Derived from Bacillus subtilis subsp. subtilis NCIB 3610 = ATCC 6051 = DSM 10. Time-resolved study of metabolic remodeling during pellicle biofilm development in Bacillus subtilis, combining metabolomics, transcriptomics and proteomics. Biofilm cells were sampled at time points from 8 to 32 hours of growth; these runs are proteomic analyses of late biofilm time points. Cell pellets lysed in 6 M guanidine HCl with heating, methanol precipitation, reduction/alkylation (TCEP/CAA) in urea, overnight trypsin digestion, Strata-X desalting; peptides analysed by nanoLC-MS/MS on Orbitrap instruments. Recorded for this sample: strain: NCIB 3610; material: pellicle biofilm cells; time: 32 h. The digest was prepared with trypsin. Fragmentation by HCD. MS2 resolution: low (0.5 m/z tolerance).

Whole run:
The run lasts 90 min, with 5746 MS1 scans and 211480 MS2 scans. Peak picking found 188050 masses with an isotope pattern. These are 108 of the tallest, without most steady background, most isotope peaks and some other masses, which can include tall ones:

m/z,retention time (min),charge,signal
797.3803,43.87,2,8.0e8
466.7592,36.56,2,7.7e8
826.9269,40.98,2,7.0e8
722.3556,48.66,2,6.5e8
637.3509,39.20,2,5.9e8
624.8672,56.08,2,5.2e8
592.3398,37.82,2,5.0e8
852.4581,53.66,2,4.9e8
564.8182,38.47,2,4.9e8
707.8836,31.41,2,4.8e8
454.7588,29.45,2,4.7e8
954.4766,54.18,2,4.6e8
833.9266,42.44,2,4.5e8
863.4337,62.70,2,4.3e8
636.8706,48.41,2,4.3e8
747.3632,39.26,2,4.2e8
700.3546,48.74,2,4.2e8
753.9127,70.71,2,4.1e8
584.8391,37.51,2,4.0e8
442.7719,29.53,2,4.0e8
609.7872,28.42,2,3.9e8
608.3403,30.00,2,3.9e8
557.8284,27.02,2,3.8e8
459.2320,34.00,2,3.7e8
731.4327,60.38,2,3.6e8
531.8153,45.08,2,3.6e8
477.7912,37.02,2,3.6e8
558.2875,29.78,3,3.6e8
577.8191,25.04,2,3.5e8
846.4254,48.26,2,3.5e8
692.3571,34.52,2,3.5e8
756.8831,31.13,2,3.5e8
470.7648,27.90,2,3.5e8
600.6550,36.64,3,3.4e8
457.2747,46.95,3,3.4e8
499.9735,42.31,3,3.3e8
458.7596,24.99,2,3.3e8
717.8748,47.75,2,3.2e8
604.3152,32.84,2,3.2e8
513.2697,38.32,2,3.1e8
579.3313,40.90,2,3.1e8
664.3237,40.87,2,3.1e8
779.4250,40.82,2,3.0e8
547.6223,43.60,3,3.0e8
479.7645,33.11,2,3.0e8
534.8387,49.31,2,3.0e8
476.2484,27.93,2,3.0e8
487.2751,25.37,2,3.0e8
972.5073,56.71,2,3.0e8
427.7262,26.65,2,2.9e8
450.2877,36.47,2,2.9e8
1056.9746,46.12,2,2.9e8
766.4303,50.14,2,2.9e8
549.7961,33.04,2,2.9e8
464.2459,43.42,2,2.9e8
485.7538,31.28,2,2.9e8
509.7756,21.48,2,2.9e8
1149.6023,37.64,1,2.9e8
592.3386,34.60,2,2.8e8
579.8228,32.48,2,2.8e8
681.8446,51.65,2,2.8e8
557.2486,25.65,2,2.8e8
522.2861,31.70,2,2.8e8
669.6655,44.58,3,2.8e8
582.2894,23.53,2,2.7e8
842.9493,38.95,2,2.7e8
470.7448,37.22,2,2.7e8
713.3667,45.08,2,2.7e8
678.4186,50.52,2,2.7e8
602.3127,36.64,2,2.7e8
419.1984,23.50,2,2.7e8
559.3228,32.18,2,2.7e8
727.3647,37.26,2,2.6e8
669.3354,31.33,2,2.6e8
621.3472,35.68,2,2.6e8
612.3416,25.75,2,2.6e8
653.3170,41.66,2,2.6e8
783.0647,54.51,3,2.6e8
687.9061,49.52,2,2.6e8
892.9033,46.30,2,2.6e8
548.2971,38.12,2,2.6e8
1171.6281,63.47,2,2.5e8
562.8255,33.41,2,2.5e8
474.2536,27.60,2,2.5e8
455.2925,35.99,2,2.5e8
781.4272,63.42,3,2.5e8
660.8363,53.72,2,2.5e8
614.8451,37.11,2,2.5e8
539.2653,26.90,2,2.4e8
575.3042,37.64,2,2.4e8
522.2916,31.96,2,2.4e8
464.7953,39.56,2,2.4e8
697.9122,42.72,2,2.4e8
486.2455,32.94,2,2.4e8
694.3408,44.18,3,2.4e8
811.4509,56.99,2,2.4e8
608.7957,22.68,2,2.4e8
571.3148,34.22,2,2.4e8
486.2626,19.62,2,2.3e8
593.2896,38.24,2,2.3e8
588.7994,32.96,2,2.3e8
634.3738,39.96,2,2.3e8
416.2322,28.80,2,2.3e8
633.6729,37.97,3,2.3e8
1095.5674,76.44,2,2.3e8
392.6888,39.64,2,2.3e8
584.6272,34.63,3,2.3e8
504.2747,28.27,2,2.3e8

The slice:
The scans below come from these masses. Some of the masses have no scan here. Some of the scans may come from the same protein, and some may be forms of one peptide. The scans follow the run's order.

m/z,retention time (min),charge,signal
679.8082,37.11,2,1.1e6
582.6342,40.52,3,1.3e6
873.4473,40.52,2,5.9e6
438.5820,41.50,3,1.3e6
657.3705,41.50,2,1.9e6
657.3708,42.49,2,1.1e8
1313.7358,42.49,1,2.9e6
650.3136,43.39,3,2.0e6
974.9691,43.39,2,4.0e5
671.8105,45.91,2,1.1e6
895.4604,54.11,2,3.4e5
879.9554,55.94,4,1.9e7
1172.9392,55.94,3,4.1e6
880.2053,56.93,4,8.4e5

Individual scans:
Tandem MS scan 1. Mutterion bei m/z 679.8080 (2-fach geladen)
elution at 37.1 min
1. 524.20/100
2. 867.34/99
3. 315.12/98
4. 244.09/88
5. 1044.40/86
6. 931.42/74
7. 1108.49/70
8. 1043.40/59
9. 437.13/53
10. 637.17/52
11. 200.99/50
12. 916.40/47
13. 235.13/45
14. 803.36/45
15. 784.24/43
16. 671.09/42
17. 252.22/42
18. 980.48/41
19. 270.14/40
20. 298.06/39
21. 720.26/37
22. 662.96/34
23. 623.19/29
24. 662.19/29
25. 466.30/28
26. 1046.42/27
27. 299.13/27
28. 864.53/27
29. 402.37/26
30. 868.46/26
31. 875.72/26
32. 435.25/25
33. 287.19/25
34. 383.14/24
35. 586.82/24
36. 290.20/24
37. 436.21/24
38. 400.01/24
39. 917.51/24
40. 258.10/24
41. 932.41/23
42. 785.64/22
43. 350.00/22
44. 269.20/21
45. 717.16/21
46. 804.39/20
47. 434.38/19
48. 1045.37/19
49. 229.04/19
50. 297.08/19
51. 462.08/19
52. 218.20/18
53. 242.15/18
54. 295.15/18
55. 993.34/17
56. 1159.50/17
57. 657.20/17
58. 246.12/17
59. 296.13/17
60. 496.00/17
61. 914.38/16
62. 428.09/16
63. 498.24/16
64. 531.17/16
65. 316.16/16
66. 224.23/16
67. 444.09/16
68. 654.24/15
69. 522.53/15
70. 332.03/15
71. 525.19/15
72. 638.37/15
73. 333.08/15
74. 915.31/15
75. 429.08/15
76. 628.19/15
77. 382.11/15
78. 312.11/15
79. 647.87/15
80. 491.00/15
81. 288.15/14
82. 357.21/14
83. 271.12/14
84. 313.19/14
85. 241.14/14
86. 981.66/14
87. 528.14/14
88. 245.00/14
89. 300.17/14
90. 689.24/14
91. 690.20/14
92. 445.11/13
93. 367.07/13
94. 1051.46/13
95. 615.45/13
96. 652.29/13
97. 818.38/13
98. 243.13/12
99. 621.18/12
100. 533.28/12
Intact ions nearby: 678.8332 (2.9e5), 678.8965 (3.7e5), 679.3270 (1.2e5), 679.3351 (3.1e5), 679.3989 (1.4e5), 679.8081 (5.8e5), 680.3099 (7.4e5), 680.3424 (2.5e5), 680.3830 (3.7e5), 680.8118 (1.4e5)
Suggested sequence: GGEAIM(ox)M(ox)LSFDR (99%)
Explained peaks: {"244.09": "b3+", "290.20": "y2+", "297.08": "b4-H2O+", "315.12": "b4+", "428.09": "b5+", "437.13": "y3+", "466.30": "y7++", "524.20": "y4+", "525.19": "y4+ iso1", "637.17": "y5+", "671.09": "precursor-H2O++", "784.24": "y6+", "931.42": "y7+", "932.41": "y7+ iso1", "1044.40": "y8+", "1045.37": "y8+ iso1", "1051.46": "b10-H2O+"}

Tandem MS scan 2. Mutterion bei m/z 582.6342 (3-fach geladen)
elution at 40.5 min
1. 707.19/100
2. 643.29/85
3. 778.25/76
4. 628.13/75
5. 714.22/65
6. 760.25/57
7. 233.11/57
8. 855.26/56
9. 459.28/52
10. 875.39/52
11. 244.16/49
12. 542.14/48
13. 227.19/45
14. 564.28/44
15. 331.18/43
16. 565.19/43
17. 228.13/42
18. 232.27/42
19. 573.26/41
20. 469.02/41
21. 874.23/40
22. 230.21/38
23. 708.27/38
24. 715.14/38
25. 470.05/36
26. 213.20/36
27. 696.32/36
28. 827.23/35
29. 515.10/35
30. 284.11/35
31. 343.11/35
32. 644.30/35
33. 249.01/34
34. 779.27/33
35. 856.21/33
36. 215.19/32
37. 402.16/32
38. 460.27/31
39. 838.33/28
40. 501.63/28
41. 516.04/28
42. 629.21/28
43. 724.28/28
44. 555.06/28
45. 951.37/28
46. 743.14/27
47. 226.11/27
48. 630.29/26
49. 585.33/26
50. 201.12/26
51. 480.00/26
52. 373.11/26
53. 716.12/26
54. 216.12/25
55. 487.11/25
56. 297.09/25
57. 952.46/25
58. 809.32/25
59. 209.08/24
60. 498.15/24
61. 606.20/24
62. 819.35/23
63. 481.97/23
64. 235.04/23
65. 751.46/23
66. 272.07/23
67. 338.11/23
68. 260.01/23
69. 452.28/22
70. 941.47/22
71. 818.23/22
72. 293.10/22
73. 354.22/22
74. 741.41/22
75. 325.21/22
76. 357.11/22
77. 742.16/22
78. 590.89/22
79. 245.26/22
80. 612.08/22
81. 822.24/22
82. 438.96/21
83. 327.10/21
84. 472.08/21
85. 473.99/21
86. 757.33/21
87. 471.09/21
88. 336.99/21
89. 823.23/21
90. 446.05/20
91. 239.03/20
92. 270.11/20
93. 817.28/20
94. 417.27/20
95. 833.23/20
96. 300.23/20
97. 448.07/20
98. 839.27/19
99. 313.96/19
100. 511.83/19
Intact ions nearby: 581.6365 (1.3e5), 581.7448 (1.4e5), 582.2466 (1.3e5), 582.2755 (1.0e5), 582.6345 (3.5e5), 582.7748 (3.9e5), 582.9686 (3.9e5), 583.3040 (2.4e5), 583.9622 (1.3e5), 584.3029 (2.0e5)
Suggested sequence: ILGDNDINIATM(ox)QVGR (99%)
Explained peaks: {"209.08": "b2-H2O+", "227.19": "b2+", "232.27": "y2+", "284.11": "b3+", "331.18": "y3+", "459.28": "y4+", "606.20": "y5+", "628.13": "b6+", "629.21": "b6+ iso1", "707.19": "y6+", "724.28": "b7-NH3+", "741.41": "b7+", "760.25": "y14++", "778.25": "y7+", "779.27": "y7+ iso1", "855.26": "b8+", "856.21": "b8+ iso1"}

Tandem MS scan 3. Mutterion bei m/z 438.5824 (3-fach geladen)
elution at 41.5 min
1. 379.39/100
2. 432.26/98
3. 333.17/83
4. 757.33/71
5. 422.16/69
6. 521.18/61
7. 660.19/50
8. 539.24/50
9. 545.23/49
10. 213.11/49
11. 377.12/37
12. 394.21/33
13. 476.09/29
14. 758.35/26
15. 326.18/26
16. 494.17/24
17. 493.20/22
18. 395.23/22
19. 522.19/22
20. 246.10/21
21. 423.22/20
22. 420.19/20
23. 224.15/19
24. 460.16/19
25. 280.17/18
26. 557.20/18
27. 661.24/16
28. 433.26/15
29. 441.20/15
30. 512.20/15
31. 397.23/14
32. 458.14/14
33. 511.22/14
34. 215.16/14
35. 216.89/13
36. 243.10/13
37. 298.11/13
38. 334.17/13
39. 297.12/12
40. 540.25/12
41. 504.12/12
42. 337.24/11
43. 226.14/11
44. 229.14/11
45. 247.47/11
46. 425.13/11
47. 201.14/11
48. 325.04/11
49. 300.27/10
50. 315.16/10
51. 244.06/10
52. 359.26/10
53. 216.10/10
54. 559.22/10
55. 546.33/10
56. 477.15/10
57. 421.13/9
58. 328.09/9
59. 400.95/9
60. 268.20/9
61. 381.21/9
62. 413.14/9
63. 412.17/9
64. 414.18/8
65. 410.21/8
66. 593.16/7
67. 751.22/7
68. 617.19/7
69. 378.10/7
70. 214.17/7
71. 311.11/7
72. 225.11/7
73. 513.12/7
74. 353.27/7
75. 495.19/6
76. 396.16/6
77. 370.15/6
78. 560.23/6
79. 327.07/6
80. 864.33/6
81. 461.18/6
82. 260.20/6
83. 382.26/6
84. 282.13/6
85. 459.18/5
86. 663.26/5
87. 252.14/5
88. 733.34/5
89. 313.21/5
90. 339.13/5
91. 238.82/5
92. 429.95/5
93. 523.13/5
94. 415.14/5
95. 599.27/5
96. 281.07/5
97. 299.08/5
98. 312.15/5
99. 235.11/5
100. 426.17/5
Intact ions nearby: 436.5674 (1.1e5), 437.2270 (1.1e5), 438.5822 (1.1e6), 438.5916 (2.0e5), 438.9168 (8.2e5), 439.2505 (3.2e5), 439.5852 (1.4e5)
Suggested sequence: ELTNVPDIVSVK (99%)
Explained peaks: {"243.10": "b2+", "246.10": "y2+", "315.16": "y3-H2O+", "333.17": "y3+", "379.39": "y7++", "432.26": "y4+", "433.26": "y4+ iso1", "458.14": "b4+", "459.18": "b4+ iso1", "539.24": "b5-H2O+", "540.25": "b5-H2O+ iso1", "545.23": "y5+", "546.33": "y5+ iso1", "557.20": "b5+", "660.19": "y6+", "661.24": "y6+ iso1", "757.33": "y7+", "758.35": "y7+ iso1", "864.33": "b8-H2O+"}

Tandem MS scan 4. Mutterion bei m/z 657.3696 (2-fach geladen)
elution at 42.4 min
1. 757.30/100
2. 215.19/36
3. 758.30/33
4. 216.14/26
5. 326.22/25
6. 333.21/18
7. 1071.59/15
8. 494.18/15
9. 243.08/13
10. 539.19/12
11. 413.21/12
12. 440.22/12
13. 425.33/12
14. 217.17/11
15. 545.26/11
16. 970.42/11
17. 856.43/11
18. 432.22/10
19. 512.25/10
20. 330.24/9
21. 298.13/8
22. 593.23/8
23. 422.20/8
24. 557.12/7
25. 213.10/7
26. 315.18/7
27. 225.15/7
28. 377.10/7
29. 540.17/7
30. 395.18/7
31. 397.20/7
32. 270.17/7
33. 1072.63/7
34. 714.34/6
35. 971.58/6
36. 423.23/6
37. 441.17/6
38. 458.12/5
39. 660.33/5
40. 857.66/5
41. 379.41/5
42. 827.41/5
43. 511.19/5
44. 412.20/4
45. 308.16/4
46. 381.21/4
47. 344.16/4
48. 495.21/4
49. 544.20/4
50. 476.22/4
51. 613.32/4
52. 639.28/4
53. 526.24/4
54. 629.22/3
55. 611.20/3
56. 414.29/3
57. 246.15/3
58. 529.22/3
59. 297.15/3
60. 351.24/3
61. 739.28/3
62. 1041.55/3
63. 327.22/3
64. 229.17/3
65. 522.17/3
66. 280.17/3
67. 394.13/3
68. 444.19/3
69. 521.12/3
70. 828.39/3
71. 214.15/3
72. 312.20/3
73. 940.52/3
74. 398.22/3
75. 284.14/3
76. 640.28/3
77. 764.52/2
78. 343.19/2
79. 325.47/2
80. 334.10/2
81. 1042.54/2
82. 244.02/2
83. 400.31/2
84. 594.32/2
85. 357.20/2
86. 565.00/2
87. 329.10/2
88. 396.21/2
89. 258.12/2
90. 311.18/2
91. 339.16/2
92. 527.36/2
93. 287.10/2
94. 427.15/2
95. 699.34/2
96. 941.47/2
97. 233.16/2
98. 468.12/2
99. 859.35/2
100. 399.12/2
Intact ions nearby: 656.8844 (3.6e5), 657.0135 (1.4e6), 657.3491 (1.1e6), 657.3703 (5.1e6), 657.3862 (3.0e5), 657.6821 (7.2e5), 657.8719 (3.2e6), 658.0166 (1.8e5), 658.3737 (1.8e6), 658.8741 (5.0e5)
The same neutral mass as scan 3, in a different charge state. The peaks in common include scan 3's b4+, b5+, y2+, y3+, y4+, y5+, y6+ and y7+.
Suggested sequence: ELTNVPDIVSVK (99%)
Explained peaks: {"215.19": "a2+", "225.15": "b2-H2O+", "243.08": "b2+", "246.15": "y2+", "326.22": "b3-H2O+", "333.21": "y3+", "344.16": "b3+", "432.22": "y4+", "440.22": "b4-H2O+", "458.12": "b4+", "529.22": "a5+", "539.19": "b5-H2O+", "545.26": "y5+", "557.12": "b5+", "593.23": "y11++", "660.33": "y6+", "757.30": "y7+", "758.30": "y7+ iso1", "856.43": "y8+", "970.42": "y9+", "971.58": "y9+ iso1", "1071.59": "y10+", "1072.63": "y10+ iso1"}

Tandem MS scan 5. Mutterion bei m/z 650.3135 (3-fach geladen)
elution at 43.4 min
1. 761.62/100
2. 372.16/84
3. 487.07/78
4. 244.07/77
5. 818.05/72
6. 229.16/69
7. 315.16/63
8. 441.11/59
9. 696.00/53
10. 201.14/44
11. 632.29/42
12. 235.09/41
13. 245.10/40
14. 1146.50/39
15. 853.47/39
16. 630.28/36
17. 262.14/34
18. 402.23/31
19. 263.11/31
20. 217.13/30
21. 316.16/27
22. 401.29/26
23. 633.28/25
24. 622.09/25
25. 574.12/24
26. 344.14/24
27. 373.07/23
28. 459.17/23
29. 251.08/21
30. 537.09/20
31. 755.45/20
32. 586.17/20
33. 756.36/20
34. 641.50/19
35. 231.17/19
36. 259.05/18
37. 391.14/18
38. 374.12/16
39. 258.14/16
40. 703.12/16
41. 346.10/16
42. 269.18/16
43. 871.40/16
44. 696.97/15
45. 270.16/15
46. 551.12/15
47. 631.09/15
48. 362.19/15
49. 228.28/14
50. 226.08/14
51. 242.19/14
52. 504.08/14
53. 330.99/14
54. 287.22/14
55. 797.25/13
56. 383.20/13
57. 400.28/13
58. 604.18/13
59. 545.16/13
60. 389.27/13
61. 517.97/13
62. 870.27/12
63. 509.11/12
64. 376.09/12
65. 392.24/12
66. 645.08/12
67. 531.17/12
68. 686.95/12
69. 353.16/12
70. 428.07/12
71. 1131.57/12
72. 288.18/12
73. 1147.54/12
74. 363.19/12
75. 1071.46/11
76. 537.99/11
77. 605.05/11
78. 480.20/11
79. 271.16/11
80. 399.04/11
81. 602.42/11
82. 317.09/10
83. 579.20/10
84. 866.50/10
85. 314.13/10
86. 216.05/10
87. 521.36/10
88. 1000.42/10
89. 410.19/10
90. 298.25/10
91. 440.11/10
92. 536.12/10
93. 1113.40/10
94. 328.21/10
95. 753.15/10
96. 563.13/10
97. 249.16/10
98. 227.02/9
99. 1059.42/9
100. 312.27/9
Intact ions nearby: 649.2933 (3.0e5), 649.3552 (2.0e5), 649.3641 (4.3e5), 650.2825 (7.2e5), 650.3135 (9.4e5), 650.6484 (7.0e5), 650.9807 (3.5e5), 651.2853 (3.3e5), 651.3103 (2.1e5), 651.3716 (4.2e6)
Against scan 1, this peptide measures about 590.32 Da heavier. Recurring here: that scan's b3+, b4+ and b5+. Moved by the same mass, divided by the ion's charge: scan 1's y7++ to 761.62 (y12++ here).
Suggested sequence: GGEAIMMLSFDRHLEDK (99%)
Explained peaks: {"216.05": "a3+", "226.08": "b3-H2O+", "244.07": "b3+", "262.14": "y2+", "315.16": "b4+", "391.14": "y3+", "402.23": "b8++", "410.19": "b5-H2O+", "428.07": "b5+", "504.08": "y4+", "574.12": "y9++", "630.28": "y10++", "641.50": "y5+", "696.00": "y11++", "761.62": "y12++", "797.25": "y6+", "818.05": "y13++", "853.47": "y14++", "1059.42": "y8+", "1146.50": "y9+", "1147.54": "y9+ iso1"}

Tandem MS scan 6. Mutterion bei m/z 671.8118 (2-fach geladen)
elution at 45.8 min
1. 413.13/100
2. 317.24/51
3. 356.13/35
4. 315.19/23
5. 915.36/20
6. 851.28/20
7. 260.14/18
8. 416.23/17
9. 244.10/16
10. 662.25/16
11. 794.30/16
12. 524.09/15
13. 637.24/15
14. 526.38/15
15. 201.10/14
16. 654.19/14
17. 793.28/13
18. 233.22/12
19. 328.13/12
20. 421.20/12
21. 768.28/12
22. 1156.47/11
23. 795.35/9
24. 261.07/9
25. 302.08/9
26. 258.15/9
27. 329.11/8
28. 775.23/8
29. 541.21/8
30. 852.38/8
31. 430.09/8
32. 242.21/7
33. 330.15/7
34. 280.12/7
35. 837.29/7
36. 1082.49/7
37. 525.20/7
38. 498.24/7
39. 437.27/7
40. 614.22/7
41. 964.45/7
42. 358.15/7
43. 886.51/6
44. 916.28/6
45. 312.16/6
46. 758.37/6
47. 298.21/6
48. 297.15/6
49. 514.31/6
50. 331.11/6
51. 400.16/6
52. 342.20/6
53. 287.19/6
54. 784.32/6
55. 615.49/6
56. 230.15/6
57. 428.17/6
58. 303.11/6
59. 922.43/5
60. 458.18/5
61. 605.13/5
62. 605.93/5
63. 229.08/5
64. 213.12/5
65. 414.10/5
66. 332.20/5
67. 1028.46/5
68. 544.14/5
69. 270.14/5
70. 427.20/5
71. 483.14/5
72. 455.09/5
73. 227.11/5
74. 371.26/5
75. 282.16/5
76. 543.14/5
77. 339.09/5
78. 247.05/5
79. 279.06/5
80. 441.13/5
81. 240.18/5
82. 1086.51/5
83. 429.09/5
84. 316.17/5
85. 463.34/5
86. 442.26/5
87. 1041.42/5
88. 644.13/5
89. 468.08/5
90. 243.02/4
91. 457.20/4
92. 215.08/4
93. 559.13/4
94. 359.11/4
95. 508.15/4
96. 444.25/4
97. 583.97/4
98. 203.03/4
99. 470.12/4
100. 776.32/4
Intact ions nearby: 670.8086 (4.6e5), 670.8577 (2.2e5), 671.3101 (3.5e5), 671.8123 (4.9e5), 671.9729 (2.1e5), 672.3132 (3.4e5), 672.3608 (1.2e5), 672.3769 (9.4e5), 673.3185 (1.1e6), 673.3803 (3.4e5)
Relative to scan 1, this peptide measures about 15.99 Da lighter. The peaks in common include scan 1's b3+, b4+, b5+, y3+, y4+, y5+ and y6+. Shifted by that mass: scan 1's y7+ to 915.36, y8+ to 1028.46.
Suggested sequence: GGEAIMM(ox)LSFDR (85%); alternatively something unlisted (15%)
Explained peaks: {"244.10": "b3+", "287.19": "a4+", "297.15": "b4-H2O+", "315.19": "b4+", "400.16": "a5+", "428.17": "b5+", "437.27": "y3+", "524.09": "y4+", "525.20": "y4+ iso1", "559.13": "b6+", "637.24": "y5+", "784.32": "y6+", "915.36": "y7+", "916.28": "y7+ iso1", "1028.46": "y8+", "1082.49": "y9-NH3+"}

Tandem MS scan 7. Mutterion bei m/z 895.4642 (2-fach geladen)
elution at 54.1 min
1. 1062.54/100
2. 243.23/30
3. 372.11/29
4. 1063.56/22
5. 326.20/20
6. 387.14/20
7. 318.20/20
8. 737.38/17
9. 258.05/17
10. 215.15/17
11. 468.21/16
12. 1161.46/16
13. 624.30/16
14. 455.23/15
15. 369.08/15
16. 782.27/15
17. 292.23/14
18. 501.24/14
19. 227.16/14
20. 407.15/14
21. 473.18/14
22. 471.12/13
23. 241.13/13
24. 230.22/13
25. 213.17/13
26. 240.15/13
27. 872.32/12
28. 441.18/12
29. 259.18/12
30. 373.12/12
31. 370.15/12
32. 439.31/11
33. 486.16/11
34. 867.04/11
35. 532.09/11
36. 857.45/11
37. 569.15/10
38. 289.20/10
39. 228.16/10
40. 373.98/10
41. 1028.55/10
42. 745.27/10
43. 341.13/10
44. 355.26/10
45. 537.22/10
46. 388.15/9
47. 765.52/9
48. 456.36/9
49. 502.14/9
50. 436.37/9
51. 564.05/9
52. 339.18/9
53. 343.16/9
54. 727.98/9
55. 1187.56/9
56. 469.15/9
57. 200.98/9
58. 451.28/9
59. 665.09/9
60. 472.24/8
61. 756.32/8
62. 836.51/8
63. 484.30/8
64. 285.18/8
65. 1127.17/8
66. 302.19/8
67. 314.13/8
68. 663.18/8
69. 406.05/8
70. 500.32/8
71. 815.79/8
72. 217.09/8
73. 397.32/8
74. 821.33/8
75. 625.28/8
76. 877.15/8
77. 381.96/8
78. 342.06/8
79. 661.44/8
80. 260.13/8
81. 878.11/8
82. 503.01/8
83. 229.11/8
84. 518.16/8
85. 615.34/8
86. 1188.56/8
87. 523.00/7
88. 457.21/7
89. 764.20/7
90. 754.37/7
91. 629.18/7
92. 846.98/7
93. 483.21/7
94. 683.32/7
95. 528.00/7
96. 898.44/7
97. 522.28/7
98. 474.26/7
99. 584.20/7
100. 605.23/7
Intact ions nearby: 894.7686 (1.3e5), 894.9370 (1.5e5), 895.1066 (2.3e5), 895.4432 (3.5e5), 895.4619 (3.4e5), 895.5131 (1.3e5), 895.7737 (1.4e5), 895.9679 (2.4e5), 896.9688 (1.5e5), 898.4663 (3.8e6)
Suggested sequence: GYAFHSVSYLYELIK (70%); alternatively something unlisted (30%)
Explained peaks: {"243.23": "y2-NH3+", "292.23": "b3+", "355.26": "y3-H2O+", "439.31": "b4+", "484.30": "y4-H2O+", "663.18": "b6+", "821.33": "a8+", "867.04": "y14++", "1028.55": "y8+"}

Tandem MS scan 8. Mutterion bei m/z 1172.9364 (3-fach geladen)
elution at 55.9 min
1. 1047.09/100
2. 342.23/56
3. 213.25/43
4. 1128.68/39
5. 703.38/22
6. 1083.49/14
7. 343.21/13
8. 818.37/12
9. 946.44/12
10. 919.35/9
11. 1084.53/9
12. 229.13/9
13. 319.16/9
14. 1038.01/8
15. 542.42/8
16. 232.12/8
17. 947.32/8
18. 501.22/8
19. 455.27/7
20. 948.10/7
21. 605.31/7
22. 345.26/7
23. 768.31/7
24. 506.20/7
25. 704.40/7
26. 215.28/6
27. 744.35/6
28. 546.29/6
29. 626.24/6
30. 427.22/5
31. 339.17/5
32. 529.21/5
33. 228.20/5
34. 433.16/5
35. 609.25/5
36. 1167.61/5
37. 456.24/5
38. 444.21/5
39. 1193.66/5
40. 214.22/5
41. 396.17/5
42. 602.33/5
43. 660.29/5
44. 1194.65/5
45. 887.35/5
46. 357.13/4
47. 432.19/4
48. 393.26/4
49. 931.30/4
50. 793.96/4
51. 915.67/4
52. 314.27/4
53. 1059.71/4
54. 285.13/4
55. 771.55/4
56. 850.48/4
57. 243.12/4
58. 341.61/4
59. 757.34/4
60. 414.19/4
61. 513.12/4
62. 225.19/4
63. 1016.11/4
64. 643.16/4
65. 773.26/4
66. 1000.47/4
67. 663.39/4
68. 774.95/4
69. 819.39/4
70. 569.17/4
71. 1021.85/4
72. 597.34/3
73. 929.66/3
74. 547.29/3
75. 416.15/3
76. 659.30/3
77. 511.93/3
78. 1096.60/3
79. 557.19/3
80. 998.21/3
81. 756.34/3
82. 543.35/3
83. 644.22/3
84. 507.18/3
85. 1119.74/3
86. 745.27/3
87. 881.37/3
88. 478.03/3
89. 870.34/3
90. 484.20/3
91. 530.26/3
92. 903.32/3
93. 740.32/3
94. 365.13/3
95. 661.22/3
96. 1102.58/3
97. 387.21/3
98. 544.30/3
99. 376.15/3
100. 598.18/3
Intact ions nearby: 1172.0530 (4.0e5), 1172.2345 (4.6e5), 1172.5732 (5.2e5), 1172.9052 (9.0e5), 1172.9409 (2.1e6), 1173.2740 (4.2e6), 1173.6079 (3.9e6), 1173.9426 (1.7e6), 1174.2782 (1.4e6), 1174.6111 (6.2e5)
Suggested sequence: IVEINGFNIDFYPTGHLVYIQHQDTTGVIGR (99%)
Explained peaks: {"213.25": "b2+", "232.12": "y2+", "342.23": "b3+", "345.26": "y3+", "455.27": "b4+", "501.22": "y5+", "542.42": "y10++", "602.33": "y6+", "703.38": "y7+", "704.40": "y7+ iso1", "756.34": "b7-NH3+", "818.37": "y8+", "819.39": "y8+ iso1", "850.48": "y15++", "887.35": "b8+", "919.35": "y16++", "946.44": "y9+", "947.32": "y9+ iso1", "1000.47": "b9+", "1038.01": "y19-NH3++ or y19-H2O++", "1083.49": "y10+", "1084.53": "y10+ iso1"}

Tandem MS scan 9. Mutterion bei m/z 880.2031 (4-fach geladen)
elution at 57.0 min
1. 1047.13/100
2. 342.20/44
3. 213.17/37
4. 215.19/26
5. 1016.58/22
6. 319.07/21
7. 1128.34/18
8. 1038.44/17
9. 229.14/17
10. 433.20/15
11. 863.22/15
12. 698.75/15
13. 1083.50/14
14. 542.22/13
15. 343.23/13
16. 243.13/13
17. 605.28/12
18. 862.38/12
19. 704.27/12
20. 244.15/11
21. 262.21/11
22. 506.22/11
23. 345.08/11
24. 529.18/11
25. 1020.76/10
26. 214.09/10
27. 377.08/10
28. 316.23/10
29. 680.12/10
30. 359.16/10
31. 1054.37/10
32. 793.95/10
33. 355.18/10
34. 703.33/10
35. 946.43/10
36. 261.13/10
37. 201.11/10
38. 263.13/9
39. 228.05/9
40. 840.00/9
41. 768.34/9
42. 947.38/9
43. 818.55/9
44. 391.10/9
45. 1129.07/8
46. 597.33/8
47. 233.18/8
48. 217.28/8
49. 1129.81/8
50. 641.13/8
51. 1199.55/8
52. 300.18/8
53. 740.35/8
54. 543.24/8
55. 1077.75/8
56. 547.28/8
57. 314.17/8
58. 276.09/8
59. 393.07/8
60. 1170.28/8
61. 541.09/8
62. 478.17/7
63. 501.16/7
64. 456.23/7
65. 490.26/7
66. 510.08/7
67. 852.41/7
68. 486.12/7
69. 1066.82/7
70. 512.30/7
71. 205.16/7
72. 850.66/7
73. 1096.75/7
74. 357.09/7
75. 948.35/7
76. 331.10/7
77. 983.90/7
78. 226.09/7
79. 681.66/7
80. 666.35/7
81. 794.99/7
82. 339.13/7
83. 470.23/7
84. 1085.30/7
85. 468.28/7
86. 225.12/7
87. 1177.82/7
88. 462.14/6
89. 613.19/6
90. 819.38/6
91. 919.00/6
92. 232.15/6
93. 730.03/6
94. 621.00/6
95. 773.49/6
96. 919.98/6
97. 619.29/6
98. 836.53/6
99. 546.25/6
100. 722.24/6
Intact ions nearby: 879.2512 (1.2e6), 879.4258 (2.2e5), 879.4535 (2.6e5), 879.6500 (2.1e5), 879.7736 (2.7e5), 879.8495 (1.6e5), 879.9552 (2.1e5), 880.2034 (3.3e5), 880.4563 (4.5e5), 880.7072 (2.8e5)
Suggested sequence: IVEIN(deam)GFNIDFYPTGHLVYIQHQDTTGVIGR (40%); alternatively IVEINGFNIDFYPTGHLVYIQHQDTTGVIGR picked at isotope +1 (30%); alternatively IVEINGFN(deam)IDFYPTGHLVYIQHQDTTGVIGR (10%); alternatively IVEINGFNIDFYPTGHLVYIQ(deam)HQDTTGVIGR (5%)
Explained peaks for the leading candidate: {"213.17": "b2+", "215.19": "y2-NH3+", "232.15": "y2+", "342.20": "b3+", "345.08": "y3+", "542.22": "y10++ or a5+", "703.33": "y7+", "793.95": "y14++", "818.55": "y8+", "840.00": "y22+++", "850.66": "y15++", "919.00": "y16++", "946.43": "y9+", "1083.50": "y10+", "1128.34": "y20++"}

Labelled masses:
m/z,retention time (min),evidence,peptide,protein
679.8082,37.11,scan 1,GGEAIM(ox)M(ox)LSFDR,serA
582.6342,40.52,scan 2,ILGDNDINIATM(ox)QVGR,serA
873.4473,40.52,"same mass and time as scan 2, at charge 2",ILGDNDINIATM(ox)QVGR,serA
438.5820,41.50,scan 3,ELTNVPDIVSVK,serA
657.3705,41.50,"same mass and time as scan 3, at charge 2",ELTNVPDIVSVK,serA
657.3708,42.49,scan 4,ELTNVPDIVSVK,serA
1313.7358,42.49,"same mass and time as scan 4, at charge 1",ELTNVPDIVSVK,serA
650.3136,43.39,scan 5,GGEAIMMLSFDRHLEDK,serA
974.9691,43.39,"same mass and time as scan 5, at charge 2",GGEAIMMLSFDRHLEDK,serA
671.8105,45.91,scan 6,GGEAIMM(ox)LSFDR,serA
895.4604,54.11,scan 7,GYAFHSVSYLYELIK (uncertain),"yusE, if the peptide is right"
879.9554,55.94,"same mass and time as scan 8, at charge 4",IVEINGFNIDFYPTGHLVYIQHQDTTGVIGR,serA
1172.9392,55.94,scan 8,IVEINGFNIDFYPTGHLVYIQHQDTTGVIGR,serA
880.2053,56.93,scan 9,IVEIN(deam)GFNIDFYPTGHLVYIQHQDTTGVIGR (modification uncertain),serA

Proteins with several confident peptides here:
- Scans 1, 2, 3, 4, 5, 6, 8 and 9: 5 peptides of D-3-phosphoglycerate dehydrogenase (serA, P35136). These scans cover residues 436-466, 470-485, 489-505 and 509-520 of its 525 residues.